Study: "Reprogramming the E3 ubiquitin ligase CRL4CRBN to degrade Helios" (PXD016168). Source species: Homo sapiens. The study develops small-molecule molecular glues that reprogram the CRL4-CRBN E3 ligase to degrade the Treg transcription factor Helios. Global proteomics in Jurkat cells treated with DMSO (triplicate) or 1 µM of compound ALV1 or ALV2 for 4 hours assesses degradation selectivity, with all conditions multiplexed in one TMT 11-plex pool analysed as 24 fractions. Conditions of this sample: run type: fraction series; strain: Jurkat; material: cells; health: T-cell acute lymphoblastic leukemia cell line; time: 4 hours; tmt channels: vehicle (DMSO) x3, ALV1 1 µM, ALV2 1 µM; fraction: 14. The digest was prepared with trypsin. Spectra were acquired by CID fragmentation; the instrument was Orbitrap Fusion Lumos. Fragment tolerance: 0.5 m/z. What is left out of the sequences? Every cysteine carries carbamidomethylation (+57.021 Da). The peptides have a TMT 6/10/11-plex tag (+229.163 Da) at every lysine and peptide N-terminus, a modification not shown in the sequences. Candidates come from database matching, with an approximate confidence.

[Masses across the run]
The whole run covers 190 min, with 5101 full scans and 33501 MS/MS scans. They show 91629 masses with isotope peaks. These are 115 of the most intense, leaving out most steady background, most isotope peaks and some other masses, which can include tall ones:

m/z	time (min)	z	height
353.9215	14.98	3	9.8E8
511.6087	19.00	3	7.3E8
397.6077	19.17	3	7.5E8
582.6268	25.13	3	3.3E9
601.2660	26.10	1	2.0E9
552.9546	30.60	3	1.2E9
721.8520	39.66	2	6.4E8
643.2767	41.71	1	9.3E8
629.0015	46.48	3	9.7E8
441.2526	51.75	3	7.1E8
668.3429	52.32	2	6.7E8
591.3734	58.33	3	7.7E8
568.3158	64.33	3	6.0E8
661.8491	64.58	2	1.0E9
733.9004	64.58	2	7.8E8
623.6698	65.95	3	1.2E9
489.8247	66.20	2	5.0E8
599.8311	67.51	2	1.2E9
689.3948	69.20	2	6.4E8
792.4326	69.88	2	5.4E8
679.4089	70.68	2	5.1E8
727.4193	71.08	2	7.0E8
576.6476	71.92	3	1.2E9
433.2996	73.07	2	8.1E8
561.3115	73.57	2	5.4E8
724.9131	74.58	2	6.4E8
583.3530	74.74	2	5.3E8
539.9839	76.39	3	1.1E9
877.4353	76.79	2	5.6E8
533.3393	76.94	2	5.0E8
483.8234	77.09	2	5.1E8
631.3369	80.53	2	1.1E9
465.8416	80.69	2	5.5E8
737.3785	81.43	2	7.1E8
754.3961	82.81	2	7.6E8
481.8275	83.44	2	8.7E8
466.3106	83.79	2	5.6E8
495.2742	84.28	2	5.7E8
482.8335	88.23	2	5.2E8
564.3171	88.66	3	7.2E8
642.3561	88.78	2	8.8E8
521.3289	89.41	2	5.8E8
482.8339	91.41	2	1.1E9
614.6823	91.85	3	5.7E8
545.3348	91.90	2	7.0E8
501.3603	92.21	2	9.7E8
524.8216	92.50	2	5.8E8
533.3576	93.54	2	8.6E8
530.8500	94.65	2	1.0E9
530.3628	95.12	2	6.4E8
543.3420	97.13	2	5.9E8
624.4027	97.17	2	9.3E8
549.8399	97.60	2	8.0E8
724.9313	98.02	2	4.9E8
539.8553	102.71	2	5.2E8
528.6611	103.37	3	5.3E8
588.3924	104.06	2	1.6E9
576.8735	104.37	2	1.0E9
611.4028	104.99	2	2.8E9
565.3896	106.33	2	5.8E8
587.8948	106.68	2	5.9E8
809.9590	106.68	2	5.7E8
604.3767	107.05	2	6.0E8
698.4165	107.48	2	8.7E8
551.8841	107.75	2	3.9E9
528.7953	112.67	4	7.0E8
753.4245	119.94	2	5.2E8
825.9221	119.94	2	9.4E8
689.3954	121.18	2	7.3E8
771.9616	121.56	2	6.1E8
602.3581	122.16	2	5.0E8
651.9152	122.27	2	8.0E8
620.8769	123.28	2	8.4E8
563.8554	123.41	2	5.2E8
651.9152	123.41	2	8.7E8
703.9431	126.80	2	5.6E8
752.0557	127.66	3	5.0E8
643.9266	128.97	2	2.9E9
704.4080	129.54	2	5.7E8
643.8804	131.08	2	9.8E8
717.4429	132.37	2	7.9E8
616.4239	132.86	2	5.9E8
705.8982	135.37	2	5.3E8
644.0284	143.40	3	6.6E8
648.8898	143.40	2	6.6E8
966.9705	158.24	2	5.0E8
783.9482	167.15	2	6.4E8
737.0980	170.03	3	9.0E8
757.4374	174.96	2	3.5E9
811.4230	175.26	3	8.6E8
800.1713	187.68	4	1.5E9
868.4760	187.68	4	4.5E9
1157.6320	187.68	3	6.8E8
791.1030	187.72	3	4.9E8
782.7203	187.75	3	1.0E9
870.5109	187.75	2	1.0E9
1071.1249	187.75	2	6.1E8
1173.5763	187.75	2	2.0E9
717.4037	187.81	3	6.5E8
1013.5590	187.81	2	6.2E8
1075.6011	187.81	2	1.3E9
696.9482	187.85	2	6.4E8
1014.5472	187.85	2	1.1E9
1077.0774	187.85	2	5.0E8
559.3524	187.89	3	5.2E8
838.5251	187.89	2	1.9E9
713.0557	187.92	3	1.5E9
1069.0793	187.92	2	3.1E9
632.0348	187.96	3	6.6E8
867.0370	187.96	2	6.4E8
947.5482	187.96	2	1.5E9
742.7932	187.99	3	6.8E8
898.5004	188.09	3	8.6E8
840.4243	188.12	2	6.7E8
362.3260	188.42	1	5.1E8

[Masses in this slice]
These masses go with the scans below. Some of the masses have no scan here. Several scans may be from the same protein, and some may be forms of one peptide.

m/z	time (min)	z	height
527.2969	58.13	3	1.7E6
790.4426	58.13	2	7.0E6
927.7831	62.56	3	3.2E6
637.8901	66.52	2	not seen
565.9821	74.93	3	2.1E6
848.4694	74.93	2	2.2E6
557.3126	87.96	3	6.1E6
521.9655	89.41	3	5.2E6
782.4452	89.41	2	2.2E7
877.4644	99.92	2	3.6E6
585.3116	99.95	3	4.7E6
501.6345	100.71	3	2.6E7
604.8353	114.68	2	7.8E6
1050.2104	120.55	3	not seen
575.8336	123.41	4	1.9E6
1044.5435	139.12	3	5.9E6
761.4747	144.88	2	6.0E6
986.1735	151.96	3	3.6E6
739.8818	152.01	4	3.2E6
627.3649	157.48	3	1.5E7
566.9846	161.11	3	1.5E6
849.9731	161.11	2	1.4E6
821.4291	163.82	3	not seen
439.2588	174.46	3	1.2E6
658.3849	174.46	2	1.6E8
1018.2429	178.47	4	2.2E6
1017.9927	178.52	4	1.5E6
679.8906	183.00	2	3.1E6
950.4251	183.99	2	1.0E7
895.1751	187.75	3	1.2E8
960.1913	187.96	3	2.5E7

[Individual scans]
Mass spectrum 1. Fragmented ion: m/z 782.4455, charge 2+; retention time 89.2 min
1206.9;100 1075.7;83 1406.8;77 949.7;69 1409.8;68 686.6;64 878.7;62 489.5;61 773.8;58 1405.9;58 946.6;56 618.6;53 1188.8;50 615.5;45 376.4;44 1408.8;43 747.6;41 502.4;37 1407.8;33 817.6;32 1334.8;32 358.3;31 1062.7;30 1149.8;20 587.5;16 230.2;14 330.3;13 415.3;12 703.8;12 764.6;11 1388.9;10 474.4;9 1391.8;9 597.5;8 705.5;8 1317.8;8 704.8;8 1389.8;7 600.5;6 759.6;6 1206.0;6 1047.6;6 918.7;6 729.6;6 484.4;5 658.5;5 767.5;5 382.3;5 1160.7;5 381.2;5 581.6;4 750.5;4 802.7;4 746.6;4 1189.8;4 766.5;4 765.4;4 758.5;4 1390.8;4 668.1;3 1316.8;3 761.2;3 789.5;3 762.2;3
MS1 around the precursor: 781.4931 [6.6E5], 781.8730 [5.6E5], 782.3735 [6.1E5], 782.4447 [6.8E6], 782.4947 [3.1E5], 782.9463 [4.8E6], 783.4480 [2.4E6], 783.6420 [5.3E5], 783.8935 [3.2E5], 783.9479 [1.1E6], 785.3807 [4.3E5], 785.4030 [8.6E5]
Peptide matches:
1. QGSLAMEELK 99%
Peak assignments: a1 330.3, b1 358.3, y1 376.4, b2 415.3, a3 474.4, b3-H2O 484.4, y2 489.5, b3 502.4, a4 587.5, b4-H2O 597.5, y3-H2O 600.5, b4 615.5, y3 618.6, a5 658.5, b5 686.6, y4-H2O 729.6, y4 747.6, parent-H2O++ 773.8, a6 789.5, b6 817.6, y5 878.7, a7 918.7, b7 946.6, y6 949.7, a8 1047.6, y7 1062.7, b8 1075.7, y8 1149.8, a9 1160.7, b9 1188.8, y9 1206.9

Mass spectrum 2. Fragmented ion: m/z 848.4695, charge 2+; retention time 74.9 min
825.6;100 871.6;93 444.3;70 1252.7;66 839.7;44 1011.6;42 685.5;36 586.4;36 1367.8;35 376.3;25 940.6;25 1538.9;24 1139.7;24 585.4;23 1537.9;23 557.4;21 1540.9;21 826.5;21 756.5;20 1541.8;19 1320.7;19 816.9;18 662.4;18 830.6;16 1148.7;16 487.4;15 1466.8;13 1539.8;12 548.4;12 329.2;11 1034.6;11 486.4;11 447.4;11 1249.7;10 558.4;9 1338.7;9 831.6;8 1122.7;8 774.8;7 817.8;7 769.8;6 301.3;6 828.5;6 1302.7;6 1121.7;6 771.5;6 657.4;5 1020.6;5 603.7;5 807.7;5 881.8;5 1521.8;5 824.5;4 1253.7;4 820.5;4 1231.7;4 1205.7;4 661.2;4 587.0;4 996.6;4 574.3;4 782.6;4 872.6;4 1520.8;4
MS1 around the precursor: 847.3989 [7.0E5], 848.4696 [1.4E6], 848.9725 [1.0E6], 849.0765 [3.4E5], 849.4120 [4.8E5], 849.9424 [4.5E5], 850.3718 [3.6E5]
Peptide matches:
1. VDLQADYNTAK 99%
Peak assignments: a1 301.3, b1 329.2, y1 376.3, b2 444.3, y2 447.4, y3 548.4, b3 557.4, b3 13C 558.4, a4 657.4, y4 662.4, b4 685.5, b5 756.5, y5 825.6, y5 13C 826.5, parent-H2O++ 839.7, b6 871.6, b6 13C 872.6, y6 940.6, y7 1011.6, b7 1034.6, y8-H2O 1121.7, y8-NH3 1122.7, y8 1139.7, b8 1148.7, b9-H2O 1231.7, b9 1249.7, y9 1252.7, y9 13C 1253.7, b10-H2O 1302.7, b10 1320.7, y10 1367.8

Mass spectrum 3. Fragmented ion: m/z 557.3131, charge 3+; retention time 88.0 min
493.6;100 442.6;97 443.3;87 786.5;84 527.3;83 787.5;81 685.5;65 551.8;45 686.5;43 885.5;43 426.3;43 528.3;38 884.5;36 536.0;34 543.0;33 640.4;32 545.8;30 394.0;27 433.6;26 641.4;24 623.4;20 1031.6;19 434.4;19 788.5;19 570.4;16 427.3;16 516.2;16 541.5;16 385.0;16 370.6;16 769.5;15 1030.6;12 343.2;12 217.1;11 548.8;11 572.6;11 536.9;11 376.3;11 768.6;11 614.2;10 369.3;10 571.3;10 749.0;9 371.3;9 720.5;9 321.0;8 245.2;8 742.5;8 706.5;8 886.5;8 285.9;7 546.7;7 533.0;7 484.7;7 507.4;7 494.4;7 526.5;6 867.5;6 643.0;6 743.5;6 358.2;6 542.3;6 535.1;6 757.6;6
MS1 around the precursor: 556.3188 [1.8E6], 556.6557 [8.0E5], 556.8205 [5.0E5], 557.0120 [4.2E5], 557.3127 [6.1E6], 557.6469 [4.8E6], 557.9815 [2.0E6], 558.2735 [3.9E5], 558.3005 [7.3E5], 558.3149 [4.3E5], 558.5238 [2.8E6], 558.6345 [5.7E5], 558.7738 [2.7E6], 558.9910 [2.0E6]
Peptide matches:
1. LVQDTPFLTGHGR 99%
Peak assignments: b3++ 285.9, y6++ 321.0, b1 343.2, y3 369.3, b5++ or y7++ 394.0, y4 426.3, y4 13C 427.3, b6++ or y8++ 442.6, y9++ 493.6, b7++ 516.2, y5 527.3, y5 13C 528.3, parent-H2O+++ 551.8, b3 570.4, b8++ 572.6, y6 640.4, b4 685.5, b5-H2O 768.6, b5-NH3 or y7-H2O 769.5, b5 786.5, y8-NH3 867.5, y8 884.5, b7 1030.6

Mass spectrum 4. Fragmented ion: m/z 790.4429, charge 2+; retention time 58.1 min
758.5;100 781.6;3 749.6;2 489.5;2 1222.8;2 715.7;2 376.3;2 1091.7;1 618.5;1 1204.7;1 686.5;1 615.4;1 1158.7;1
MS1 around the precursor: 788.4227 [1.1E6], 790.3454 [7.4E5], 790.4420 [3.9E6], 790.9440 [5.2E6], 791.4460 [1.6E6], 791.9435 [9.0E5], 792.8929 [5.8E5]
Against scan 1, the neutral mass is about 15.99 Da heavier. Shared peaks include that scan's b4, b5, y1, y2 and y3. Shifted by that mass: scan 1's b8 to 1091.7.
Peptide matches:
1. QGSLAM[Oxidation]EELK 90%
Peak assignments: y1 376.3, y2 489.5, b4 615.4, y3 618.5, b5 686.5, parent-H2O++ 781.6, b8 1091.7

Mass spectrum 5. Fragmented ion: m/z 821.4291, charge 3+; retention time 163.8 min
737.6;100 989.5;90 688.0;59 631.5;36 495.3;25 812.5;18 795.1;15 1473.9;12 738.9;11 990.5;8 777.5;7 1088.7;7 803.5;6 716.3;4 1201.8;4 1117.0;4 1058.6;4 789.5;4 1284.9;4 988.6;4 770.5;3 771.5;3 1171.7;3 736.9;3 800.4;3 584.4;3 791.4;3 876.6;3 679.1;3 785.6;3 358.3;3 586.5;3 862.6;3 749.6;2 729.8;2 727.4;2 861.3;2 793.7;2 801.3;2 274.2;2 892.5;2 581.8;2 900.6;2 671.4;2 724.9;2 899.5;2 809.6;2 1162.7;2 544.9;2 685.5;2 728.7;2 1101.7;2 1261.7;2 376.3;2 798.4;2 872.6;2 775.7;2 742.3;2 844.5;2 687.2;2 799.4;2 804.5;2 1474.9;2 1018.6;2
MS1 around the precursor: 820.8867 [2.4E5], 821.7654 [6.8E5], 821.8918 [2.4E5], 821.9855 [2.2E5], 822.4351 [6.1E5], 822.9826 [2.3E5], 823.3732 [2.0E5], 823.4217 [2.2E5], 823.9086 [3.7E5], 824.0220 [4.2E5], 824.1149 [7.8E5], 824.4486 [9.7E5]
Peptide matches:
1. GEVAYIDGQVLVPPGYGQ[Deamidated]DVR 95%
Peak assignments: y2 274.2, y9++ 495.3, y10++ 544.9, b4 586.5, b10++ 631.5, b11-H2O++ 679.1, b11++ 688.0, b12++ 737.6, b5 749.6, y7 795.1, b6 862.6, y8 892.5, y9 989.5, y9 13C 990.5, b9 1162.7, y11 1201.8, b10 1261.7, b12 1473.9, b12 13C 1474.9

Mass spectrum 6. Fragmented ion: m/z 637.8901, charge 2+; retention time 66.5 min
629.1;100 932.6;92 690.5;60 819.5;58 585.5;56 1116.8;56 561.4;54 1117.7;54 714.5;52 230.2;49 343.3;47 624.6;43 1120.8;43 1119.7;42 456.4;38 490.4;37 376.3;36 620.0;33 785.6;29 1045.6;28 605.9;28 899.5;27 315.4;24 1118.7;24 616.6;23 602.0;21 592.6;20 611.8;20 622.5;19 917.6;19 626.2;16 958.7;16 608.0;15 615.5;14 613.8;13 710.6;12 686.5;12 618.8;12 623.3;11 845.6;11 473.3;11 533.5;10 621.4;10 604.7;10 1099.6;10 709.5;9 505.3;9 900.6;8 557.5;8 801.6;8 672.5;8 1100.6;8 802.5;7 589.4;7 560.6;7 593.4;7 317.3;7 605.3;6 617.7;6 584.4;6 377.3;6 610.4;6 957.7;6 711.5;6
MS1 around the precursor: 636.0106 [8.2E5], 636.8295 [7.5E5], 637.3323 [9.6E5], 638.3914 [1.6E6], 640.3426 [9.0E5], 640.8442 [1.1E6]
Peptide matches:
1. LLEEANK 99%
Peak assignments: a1 315.4, b1 343.3, y1 376.3, y1 13C 377.3, b2 456.4, y2-NH3 473.3, y2 490.4, a3 557.5, y3 561.4, b3 585.5, parent-H2O++ 629.1, y4-H2O 672.5, a4 686.5, y4 690.5, b4 714.5, b5 785.6, y5-H2O 801.6, y5 819.5, b6 899.5, b6 13C 900.6, y6 932.6

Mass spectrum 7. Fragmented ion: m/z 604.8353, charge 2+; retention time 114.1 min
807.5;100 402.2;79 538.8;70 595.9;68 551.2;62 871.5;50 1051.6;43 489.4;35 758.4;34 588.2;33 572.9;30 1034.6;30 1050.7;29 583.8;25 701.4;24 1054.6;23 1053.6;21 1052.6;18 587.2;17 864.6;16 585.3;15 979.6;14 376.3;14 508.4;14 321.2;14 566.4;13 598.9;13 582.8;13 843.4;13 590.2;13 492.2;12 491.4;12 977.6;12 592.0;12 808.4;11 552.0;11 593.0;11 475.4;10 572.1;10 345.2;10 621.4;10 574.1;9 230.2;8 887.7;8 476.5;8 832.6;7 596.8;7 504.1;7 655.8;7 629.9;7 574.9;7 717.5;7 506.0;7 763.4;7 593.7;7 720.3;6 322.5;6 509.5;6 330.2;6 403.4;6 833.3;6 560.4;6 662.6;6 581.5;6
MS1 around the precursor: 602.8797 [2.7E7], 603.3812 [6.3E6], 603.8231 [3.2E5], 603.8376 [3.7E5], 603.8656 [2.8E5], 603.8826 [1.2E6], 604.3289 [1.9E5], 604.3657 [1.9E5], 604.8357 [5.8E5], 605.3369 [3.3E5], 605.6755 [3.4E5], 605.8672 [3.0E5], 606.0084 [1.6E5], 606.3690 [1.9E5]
Peptide matches:
1. GDWIGLYR 90%
2. GDWLGLYR 10%
Peak assignments (first sequence): y2-NH3 321.2, b2 402.2, b2 13C 403.4, y4 508.4, y4 13C 509.5, a3 560.4, b3 588.2, parent-H2O++ 595.9, y5 621.4, b4 701.4, b5 758.4, y6 807.5, y6 13C 808.4, b6 871.5, b7 1034.6

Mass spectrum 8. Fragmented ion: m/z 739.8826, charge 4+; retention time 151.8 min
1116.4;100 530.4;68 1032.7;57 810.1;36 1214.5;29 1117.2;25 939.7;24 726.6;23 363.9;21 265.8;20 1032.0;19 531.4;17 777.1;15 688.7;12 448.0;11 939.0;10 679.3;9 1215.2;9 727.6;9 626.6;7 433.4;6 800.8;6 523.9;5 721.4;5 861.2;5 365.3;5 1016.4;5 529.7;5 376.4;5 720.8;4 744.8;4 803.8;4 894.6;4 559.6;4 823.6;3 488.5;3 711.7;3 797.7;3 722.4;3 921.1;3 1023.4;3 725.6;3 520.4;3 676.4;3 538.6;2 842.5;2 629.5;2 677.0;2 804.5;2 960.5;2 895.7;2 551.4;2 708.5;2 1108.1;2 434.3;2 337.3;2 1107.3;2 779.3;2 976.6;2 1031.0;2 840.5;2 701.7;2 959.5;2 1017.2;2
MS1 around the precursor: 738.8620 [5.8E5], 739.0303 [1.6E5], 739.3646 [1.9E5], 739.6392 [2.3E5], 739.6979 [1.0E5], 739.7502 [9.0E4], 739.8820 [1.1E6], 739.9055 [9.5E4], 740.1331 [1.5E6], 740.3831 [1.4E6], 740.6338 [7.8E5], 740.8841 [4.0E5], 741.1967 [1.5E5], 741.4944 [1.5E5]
Peptide matches:
1. NEPYLEAACNDVDRWPAPVPGK 99%
Peak assignments: y3++ 265.8, y5++ 363.9, y1 376.4, y2 433.4, y2 13C 434.3, y7++ 448.0, y3 530.4, y3 13C 531.4, y4 629.5, y10++ 676.4, y5 726.6, y5 13C 727.6, y6 797.7, b13++ 861.2, y7 894.6, y7 13C 895.7, b14++ 939.0, b15++ 1032.0, b17++ 1116.4, b19++ 1214.5

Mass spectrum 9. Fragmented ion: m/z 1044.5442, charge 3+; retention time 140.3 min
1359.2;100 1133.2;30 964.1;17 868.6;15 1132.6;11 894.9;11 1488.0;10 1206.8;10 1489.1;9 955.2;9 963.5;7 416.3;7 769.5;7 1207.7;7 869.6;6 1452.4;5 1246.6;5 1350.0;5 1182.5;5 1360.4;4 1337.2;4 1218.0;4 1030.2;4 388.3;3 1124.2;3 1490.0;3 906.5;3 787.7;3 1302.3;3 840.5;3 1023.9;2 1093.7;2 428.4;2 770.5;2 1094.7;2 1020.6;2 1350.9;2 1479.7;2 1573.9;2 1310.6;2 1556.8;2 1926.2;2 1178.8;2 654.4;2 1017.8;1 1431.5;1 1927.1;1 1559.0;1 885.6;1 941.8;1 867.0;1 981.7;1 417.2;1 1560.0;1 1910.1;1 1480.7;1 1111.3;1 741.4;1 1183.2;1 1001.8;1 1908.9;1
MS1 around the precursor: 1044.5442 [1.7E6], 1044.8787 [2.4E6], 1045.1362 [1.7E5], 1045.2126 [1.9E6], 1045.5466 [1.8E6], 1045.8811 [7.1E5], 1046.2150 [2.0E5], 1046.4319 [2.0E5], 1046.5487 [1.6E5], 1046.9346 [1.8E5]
Peptide matches:
1. WPQGAVPQLPPSAPATSEMTTTPERPR 99%
Peak assignments: a1 388.3, b1 416.3, b1 13C 417.2, y3 428.4, b5 769.5, b5 13C 770.5, y14++ 787.7, a6 840.5, b6 868.6, b6 13C 869.6, y18++ 963.5, b8 1093.7, b8 13C 1094.7, y21++ 1132.6, y22++ 1182.5, b9 1206.8, b9 13C 1207.7, y23++ 1218.0, y24++ 1246.6, b12 1488.0, b12 13C 1489.1, b13 1559.0, b13 13C 1560.0, y14 1573.9

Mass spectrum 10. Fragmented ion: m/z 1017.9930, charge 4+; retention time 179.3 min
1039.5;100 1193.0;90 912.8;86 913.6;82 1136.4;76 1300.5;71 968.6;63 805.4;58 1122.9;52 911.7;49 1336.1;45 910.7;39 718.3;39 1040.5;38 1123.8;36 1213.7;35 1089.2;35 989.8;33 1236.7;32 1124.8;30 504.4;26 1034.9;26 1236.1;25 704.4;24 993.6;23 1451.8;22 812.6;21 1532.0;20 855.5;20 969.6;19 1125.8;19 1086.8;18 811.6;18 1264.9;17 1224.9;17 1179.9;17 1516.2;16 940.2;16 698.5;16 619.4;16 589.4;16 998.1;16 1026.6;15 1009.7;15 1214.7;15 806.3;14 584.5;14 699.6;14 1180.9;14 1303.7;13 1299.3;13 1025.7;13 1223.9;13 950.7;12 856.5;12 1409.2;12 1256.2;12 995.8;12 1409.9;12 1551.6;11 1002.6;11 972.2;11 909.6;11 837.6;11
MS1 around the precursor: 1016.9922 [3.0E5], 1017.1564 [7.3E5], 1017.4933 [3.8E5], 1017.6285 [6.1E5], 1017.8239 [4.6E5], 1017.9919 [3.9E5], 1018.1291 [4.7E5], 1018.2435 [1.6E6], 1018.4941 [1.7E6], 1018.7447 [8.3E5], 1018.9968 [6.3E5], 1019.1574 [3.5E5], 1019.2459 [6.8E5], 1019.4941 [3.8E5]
Peptide matches:
1. QFCQTVGYPCVVRPSYVLSGAAM[Oxidation]NVAYTDGDLER 90%
Peak assignments: y5 589.4, y6 704.4, y7 805.4, y7 13C 806.3, y8 968.6, y8 13C 969.6, b6 993.6, y9 1039.5, y9 13C 1040.5, b16++ 1086.8, y21++ 1122.9, b17++ 1136.4, b18++ 1193.0, b8 1213.7, b8 13C 1214.7, b19++ 1236.1, b20++ 1264.9, y24++ or b21++ 1300.5, b22++ 1336.1, b23++ 1409.2, b26++ 1551.6

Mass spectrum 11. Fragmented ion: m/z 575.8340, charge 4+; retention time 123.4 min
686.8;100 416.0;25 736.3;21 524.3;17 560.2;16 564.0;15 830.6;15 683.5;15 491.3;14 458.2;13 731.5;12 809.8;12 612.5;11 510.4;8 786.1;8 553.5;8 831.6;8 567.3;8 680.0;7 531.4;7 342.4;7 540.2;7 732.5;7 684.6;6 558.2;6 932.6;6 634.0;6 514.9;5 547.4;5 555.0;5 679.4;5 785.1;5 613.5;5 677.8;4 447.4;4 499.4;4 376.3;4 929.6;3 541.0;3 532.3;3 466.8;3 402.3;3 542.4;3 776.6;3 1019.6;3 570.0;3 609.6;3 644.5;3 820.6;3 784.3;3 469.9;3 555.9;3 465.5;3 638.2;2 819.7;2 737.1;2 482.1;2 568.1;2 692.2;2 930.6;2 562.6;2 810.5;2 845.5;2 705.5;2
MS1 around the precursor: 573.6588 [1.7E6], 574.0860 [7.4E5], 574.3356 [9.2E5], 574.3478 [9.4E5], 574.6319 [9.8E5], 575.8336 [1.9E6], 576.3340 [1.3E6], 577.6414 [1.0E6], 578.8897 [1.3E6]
Peptide matches:
1. VLGLAM[Oxidation]VPGHHIVSIEVQR 99%
Peak assignments: y3 402.3, y7++ or b6++ 416.0, y12+++ 458.2, y13+++ or b12+++ 491.3, b3 499.4, b13+++ 524.3, y4 531.4, y4 13C 532.3, b9++ 542.4, y15+++ 564.0, b4 612.5, b4 13C 613.5, y5 644.5, b5 683.5, b5 13C 684.6, y12++ 686.8, y6 731.5, y6 13C 732.5, y13++ or b12++ 736.3, y14++ 809.8, y7 or b6 830.6, b7 929.6, b7 13C 930.6

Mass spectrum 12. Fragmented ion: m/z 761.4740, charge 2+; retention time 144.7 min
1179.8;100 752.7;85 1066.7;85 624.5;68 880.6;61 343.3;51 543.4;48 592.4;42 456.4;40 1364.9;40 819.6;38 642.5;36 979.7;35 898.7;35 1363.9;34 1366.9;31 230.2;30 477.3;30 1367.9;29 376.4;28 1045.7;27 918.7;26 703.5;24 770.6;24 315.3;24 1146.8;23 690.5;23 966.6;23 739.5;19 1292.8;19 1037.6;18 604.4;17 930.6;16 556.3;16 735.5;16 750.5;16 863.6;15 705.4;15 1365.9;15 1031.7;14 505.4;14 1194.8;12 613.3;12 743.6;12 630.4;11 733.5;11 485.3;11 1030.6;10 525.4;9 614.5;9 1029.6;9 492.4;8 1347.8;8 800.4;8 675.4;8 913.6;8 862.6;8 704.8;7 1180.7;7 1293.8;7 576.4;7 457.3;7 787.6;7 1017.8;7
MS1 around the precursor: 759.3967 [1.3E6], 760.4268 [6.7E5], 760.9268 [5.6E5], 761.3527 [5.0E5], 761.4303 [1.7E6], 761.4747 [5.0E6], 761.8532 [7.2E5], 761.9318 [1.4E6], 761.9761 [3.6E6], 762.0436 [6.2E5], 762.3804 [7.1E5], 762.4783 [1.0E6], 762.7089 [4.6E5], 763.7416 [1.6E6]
Peptide matches:
1. ILSVQQFTK 99%
Peak assignments: a1 315.3, b1 343.3, y1 376.4, b2 456.4, b2 13C 457.3, y2 477.3, b3-H2O 525.4, b3 543.4, y3 624.5, b4 642.5, y4-NH3 735.5, parent-H2O++ 752.7, b5 770.6, y5-H2O 862.6, y5-NH3 863.6, y5 880.6, b6 898.7, y6 979.7, a7 1017.8, b7 1045.7, y7 1066.7, b8 1146.8, y8 1179.8, y8 13C 1180.7

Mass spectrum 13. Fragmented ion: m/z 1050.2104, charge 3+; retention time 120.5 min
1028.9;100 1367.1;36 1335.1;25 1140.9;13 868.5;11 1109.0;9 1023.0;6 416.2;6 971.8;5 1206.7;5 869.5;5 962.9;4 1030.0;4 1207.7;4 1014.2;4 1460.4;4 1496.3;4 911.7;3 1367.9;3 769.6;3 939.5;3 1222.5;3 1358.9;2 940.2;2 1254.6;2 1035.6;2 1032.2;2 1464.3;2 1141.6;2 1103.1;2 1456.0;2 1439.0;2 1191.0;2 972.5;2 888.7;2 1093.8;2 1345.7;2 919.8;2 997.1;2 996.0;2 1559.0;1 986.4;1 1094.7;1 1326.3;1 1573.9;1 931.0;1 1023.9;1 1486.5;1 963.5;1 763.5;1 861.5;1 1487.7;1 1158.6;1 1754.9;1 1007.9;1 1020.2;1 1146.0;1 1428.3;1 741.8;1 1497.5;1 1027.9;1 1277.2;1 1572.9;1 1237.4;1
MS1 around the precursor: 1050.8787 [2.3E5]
Peptide matches:
1. WPQGAVPQLPPSAPATSEM[Oxidation]TTTPERPR isolated at M+1 90%
Peak assignments: b1 416.2, b5 769.6, b6 868.5, b6 13C 869.5, y26+++ 911.7, y8-H2O 939.5, y18++ 971.8, b18++ 1023.0, y21++ 1140.9, b9 1206.7, b9 13C 1207.7, y24++ 1254.6, y26++ 1367.1

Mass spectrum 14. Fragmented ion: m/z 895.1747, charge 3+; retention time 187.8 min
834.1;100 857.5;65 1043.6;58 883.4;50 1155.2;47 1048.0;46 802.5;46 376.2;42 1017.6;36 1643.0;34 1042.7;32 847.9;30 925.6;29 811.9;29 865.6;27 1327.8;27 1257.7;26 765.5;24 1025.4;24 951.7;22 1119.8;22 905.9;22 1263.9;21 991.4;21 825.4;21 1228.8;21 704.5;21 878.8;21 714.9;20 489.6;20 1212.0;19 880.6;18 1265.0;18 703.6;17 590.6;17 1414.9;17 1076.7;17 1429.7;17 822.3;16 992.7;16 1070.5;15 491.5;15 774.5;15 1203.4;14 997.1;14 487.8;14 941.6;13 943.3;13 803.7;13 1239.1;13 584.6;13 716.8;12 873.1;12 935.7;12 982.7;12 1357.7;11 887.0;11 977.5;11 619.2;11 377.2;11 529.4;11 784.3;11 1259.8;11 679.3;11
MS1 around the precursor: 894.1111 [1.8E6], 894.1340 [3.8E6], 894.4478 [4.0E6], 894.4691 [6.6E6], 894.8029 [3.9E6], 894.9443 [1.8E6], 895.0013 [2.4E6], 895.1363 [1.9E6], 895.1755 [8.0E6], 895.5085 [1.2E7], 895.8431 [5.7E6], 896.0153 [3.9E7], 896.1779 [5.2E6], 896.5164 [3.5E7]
Peptide matches:
1. EELSALVAPAFAHTSQVLVDK 99%
Peak assignments: y1 376.2, y1 13C 377.2, y2 491.5, y3 590.6, b11++ 679.3, y4 703.6, b12++ 714.9, b13-H2O++ 774.5, y5 802.5, b14++ 834.1, y14++ 857.5, b16++ 941.6, b17++ 991.4, y7 1017.6, b18++ 1048.0, b11 1357.7

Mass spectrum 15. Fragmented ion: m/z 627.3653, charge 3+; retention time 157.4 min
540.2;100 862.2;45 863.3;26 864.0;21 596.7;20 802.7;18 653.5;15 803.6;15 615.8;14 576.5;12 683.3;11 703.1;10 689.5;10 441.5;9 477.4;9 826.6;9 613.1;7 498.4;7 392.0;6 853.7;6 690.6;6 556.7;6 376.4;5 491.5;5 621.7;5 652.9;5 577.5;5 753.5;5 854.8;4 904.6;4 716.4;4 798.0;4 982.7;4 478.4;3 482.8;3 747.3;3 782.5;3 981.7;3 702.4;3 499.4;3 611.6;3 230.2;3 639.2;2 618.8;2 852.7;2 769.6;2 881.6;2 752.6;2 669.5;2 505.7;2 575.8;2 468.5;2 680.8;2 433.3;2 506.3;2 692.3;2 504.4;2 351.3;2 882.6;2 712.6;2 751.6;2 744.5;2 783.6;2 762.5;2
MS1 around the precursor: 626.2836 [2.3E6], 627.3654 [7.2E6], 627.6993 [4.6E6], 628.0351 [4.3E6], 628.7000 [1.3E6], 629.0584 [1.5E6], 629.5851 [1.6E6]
Peptide matches:
1. NPNNLVETGTLPILR 98%
Peak assignments: b6++ or b2 441.5, y4 498.4, b4 669.5, b11-H2O++ or b11-NH3++ 683.3, y6 712.6, y7 769.6, b5 782.5, b5 13C 783.6, b6 881.6

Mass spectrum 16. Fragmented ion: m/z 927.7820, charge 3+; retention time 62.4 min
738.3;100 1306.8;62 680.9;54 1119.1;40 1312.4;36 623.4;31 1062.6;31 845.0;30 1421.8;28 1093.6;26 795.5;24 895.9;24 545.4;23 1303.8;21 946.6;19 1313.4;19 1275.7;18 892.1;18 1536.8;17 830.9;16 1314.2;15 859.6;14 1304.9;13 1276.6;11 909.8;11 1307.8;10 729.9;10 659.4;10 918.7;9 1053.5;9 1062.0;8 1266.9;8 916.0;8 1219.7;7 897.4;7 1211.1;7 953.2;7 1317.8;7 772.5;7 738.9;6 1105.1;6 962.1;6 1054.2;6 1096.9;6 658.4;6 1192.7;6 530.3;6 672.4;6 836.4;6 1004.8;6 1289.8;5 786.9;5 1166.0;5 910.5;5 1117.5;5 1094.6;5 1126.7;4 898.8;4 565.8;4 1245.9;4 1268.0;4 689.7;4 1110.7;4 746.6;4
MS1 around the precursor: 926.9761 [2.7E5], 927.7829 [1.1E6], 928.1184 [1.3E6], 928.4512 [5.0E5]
Peptide matches:
1. NGEENKDDDNVFSSNLPSEGR 99%
Peak assignments: b3 530.3, y5 545.4, b7++ 623.4, y6 658.4, b4 659.4, b8++ 680.9, b9++ 738.3, y7 772.5, b10++ 795.5, b11++ 845.0, y8 859.6, b12++ 918.7, y9 946.6, b13++ 962.1, y10 1093.6, y10 13C 1094.6, b16++ 1119.1, y18++ 1126.7, y11 1192.7, y20++ 1219.7, b7 1245.9, b19++ 1275.7, y12-NH3 1289.8, y12 1306.8, y12 13C 1307.8, y13 1421.8, y14 1536.8

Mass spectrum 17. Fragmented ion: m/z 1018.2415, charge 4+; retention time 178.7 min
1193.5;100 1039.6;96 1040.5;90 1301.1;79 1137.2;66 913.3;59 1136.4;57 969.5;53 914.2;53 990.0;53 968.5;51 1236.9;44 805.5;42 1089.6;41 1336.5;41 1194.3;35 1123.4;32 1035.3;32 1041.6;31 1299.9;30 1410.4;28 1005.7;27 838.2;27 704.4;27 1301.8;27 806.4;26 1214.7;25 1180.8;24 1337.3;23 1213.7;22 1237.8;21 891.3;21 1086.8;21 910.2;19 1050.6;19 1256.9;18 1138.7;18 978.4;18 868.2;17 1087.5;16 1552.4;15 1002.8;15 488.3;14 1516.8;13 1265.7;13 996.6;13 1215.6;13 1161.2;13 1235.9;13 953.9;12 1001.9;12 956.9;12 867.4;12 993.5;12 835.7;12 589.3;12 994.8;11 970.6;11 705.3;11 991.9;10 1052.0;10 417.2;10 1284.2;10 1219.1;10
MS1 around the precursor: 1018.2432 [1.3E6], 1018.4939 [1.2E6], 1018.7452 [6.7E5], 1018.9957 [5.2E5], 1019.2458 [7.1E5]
Peptide matches:
1. QFCQ[Deamidated]TVGYPCVVRPSYVLSGAAM[Oxidation]NVAYTDGDLER 35%
2. Q[Deamidated]FCQTVGYPCVVRPSYVLSGAAM[Oxidation]NVAYTDGDLER 20%
3. QFCQTVGYPCVVRPSYVLSGAAM[Oxidation]N[Deamidated]VAYTDGDLER 10%
4. QFCQTVGYPCVVRPSYVLSGAAM[Oxidation]NVAYTDGDLER isolated at M+1 10%
Peak assignments (first sequence): y3 417.2, y5 589.3, y6 704.4, y6 13C 705.3, y7 805.5, y7 13C 806.4, y24+++ or a5 867.4, y8 968.5, b15++ 1005.7, y9 1039.6, y21++ 1123.4, y10 1138.7, b18++ 1193.5, b8 1214.7, b8 13C 1215.6, b19++ 1236.9, b21++ 1301.1, b22++ 1336.5

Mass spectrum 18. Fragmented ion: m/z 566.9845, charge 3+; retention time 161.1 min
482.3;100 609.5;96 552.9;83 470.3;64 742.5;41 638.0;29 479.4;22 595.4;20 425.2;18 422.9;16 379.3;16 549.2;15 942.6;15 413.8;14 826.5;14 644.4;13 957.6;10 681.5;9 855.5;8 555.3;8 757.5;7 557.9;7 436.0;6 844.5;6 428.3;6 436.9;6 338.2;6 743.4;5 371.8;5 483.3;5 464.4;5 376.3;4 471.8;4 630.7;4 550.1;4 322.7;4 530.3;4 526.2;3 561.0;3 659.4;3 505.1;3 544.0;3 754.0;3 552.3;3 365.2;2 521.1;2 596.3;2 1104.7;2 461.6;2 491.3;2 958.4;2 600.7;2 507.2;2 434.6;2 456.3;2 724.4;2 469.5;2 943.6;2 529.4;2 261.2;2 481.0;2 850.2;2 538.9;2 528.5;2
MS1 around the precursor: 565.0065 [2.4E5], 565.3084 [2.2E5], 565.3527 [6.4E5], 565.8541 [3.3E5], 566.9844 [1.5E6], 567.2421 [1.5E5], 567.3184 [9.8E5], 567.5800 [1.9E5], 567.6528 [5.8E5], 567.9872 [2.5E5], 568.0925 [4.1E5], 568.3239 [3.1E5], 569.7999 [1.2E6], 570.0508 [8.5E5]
Peptide matches:
1. TAQNLSIFLGSYR 99%
Peak assignments: y2 338.2, y6++ 371.8, b5++ 379.3, b6-H2O++ 413.8, b6++ 422.9, y3 425.2, y7++ 428.3, y4-H2O 464.4, b7-H2O++ 470.3, y8++ 471.8, b7++ 479.4, y4 482.3, y4 13C 483.3, b3 530.3, b8++ 552.9, y5 595.4, y5 13C 596.3, b9++ 609.5, b10++ 638.0, b4 644.4, b11++ 681.5, y6 742.5, y6 13C 743.4, b12-H2O++ 754.0, b5 757.5, b6-H2O 826.5, b6 844.5, y7 855.5, y8 942.6, y8 13C 943.6, b7 957.6, b7 13C 958.4, b8 1104.7

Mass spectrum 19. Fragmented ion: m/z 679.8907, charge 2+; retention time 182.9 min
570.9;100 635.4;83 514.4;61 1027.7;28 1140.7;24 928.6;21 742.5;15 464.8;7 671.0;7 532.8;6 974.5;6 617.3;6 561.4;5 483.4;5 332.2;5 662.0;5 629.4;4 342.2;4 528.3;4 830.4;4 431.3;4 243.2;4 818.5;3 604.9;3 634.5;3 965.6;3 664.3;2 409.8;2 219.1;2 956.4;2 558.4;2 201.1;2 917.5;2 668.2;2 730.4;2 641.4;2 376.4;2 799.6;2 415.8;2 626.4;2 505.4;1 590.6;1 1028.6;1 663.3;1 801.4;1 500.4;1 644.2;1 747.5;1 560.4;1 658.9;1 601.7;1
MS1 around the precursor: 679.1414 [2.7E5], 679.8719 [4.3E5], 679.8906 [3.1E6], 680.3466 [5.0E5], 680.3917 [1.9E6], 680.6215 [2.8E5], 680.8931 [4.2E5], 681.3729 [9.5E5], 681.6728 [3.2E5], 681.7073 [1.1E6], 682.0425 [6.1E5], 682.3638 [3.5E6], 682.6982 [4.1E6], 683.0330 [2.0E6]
Peptide matches:
1. SLQALGEVIEA 99%
Peak assignments: y2-H2O 201.1, y2 219.1, y3 332.2, y4 431.3, b3 558.4, y6 617.3, b4 629.4, parent-H2O++ 671.0, b5 742.5, b7 928.6, b8 1027.7, b8 13C 1028.6, b9 1140.7

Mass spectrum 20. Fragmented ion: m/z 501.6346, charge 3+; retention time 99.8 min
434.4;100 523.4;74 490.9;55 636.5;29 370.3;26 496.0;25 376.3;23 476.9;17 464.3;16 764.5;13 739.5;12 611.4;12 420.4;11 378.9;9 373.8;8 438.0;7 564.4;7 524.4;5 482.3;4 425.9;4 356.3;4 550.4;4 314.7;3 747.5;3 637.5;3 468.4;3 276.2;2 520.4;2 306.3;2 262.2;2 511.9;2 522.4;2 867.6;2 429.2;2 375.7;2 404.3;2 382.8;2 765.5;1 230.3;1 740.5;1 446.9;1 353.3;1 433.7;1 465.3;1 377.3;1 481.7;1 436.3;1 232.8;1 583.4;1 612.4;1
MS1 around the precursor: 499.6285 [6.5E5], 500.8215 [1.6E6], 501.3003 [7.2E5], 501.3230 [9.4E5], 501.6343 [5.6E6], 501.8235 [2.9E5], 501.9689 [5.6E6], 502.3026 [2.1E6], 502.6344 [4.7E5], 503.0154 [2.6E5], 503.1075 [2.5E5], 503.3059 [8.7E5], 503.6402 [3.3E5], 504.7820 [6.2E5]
Peptide matches:
1. PHFQQLFK 99%
Peak assignments: y2++ 262.2, b3++ 306.3, b4++ 370.3, y4-H2O++ 373.8, y1 376.3, y1 13C 377.3, b5++ 434.4, b2 464.3, b2 13C 465.3, b6++ 490.9, parent-H2O+++ 496.0, y6++ 520.4, y2 523.4, y2 13C 524.4, b7++ 564.4, b3 611.4, b3 13C 612.4, y3 636.5, y3 13C 637.5, b4 739.5, b4 13C 740.5, y4-NH3 747.5, y4 764.5, y4 13C 765.5, b5 867.6

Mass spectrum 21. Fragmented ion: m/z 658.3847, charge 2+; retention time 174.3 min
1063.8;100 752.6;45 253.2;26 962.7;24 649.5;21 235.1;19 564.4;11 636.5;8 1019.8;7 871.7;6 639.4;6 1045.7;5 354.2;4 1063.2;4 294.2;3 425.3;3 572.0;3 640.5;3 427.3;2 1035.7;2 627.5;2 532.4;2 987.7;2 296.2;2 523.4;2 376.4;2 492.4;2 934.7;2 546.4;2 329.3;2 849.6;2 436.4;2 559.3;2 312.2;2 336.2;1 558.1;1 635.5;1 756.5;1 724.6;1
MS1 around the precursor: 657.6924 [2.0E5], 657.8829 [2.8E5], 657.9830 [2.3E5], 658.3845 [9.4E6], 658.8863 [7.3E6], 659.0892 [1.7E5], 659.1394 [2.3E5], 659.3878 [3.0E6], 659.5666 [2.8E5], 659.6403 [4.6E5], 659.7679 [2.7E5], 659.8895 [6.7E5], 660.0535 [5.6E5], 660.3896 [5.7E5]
Peptide matches:
1. VYFLPITPH 99%
Peak assignments: y2-H2O 235.1, y2 253.2, b1 329.3, y3 354.2, b2 492.4, y5-H2O 546.4, y5 564.4, b3 639.4, b3 13C 640.5, parent-H2O++ 649.5, b4 752.6, b5 849.6, b6 962.7, y8 987.7, a7 1035.7, b7-H2O 1045.7, b7 1063.8

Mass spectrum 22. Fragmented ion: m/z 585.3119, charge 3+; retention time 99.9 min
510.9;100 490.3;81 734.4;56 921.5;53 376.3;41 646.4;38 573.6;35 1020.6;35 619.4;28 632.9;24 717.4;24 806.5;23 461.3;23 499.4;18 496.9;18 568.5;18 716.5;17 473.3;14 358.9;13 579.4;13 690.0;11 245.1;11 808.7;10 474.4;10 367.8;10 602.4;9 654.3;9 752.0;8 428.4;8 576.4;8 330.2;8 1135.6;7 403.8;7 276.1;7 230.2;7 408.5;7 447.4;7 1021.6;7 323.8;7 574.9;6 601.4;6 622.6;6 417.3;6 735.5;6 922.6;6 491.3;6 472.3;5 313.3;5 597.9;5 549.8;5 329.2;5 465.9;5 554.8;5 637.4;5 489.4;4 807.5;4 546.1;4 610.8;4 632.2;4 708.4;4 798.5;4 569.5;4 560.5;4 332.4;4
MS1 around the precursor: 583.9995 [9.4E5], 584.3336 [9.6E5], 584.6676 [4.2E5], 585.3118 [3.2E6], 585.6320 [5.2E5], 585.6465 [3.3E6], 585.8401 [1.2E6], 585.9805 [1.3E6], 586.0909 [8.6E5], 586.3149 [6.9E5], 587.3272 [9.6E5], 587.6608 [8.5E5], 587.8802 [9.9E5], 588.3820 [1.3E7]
Peptide matches:
1. VVAFCDVDENK 99%
Peak assignments: b1 329.2, y4++ 367.8, y1 376.3, b5++ 403.8, y5++ 417.3, b2 428.4, b6++ 461.3, y2-NH3 473.3, y2 490.3, y2 13C 491.3, b3 499.4, b7++ 510.9, y7++ 554.8, b8++ 568.5, parent-H2O+++ 579.4, y3-H2O 601.4, y3-NH3 602.4, y3 619.4, b9++ 632.9, b4 646.4, b10++ 690.0, y4-H2O 716.5, y4-NH3 717.4, y4 734.4, y4 13C 735.5, b5 806.5, b5 13C 807.5, b6 921.5, b6 13C 922.6, b7 1020.6, b7 13C 1021.6, b8 1135.6

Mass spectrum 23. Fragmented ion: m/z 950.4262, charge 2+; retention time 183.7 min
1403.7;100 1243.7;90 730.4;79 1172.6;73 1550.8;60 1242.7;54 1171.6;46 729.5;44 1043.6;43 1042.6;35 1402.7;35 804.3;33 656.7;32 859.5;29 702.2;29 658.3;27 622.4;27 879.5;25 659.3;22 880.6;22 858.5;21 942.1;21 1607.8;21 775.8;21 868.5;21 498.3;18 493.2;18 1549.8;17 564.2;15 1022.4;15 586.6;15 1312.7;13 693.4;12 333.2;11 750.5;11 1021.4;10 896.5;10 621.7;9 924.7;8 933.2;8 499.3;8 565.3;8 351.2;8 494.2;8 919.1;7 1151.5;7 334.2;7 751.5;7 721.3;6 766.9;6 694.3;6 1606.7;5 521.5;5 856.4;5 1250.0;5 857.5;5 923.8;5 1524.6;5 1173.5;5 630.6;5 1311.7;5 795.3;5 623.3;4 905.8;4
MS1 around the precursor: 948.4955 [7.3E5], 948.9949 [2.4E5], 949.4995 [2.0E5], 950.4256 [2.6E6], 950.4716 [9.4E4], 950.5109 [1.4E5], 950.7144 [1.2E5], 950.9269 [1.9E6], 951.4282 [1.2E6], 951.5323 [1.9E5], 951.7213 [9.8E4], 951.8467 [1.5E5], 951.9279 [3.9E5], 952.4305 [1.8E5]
Peptide matches:
1. FGSTQEYEACFGQF 99%
Peak assignments: y3-H2O 333.2, y3 351.2, a3 493.2, y4 498.3, y4 13C 499.3, b3 521.5, b4 622.4, b4 13C 623.3, y5 658.3, y6 729.5, b5 750.5, b5 13C 751.5, y7 858.5, b6 879.5, y8 1021.4, b7 1042.6, b8 1171.6, b9 1242.7, b10 1402.7, b11 1549.8, b12 1606.7

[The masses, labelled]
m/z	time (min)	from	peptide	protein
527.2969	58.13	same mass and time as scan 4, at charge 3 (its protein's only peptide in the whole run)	QGSLAM[Oxidation]EELK	SPN (rests on one peptide)
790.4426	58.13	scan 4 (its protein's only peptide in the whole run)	QGSLAM[Oxidation]EELK	SPN (rests on one peptide)
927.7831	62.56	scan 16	NGEENKDDDNVFSSNLPSEGR	a variant or close relative of SON
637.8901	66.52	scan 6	LLEEANK	TRIP11
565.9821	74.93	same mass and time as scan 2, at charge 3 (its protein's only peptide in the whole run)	VDLQADYNTAK	IKBKE (rests on one peptide)
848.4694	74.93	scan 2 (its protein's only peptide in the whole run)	VDLQADYNTAK	IKBKE (rests on one peptide)
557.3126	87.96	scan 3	LVQDTPFLTGHGR	CARD19 (or a close relative)
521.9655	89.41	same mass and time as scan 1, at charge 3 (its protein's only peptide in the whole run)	QGSLAMEELK	SPN (rests on one peptide)
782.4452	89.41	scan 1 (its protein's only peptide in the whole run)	QGSLAMEELK	SPN (rests on one peptide)
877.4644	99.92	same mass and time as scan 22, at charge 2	VVAFCDVDENK	B3GNTL1
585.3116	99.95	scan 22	VVAFCDVDENK	B3GNTL1
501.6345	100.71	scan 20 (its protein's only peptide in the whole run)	PHFQQLFK	LIMD2 (rests on one peptide)
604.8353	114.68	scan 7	GDWIGLYR	DENND6A (or a close relative)
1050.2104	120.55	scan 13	WPQGAVPQLPPSAPATSEM[Oxidation]TTTPERPR isolated at M+1	CAD
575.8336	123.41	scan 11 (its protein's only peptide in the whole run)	VLGLAM[Oxidation]VPGHHIVSIEVQR	NAA38 (rests on one peptide)
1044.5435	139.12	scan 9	WPQGAVPQLPPSAPATSEMTTTPERPR	CAD
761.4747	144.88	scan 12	ILSVQQFTK	CAD
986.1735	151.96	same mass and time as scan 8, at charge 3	NEPYLEAACNDVDRWPAPVPGK	DENND6A
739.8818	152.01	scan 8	NEPYLEAACNDVDRWPAPVPGK	DENND6A
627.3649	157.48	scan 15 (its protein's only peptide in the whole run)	NPNNLVETGTLPILR	RNF6 (rests on one peptide)
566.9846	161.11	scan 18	TAQNLSIFLGSYR	DIAPH2
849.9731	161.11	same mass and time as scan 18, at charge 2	TAQNLSIFLGSYR	DIAPH2
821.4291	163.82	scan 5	GEVAYIDGQVLVPPGYGQ[Deamidated]DVR	CAD
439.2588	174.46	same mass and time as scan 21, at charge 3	VYFLPITPH	CAD
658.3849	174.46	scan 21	VYFLPITPH	CAD
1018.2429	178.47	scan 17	QFCQ[Deamidated]TVGYPCVVRPSYVLSGAAM[Oxidation]NVAYTDGDLER (only a guess)	CAD, if the peptide is right
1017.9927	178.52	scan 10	QFCQTVGYPCVVRPSYVLSGAAM[Oxidation]NVAYTDGDLER	CAD
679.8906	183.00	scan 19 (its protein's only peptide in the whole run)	SLQALGEVIEA	FARSA (rests on one peptide)
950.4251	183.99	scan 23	FGSTQEYEACFGQF	CAD
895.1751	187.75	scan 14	EELSALVAPAFAHTSQVLVDK	CAD
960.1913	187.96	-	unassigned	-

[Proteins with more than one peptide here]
- Scans 5, 9, 10, 12, 13, 14, 21 and 23: 7 peptides of Multifunctional protein CAD (CAD, P27708). These scans cover residues 450-458, 572-592, 1076-1109, 1790-1810, 1812-1838, 1926-1934 and 2152-2165 of its 2225 residues. Scan 17 may belong here too.
- Scans 7 and 8: 2 peptides of Protein DENND6A (DENND6A, Q8IWF6). These scans cover residues 200-221 and 499-506 of its 608 residues. 1 of the peptides could also come from a close relative.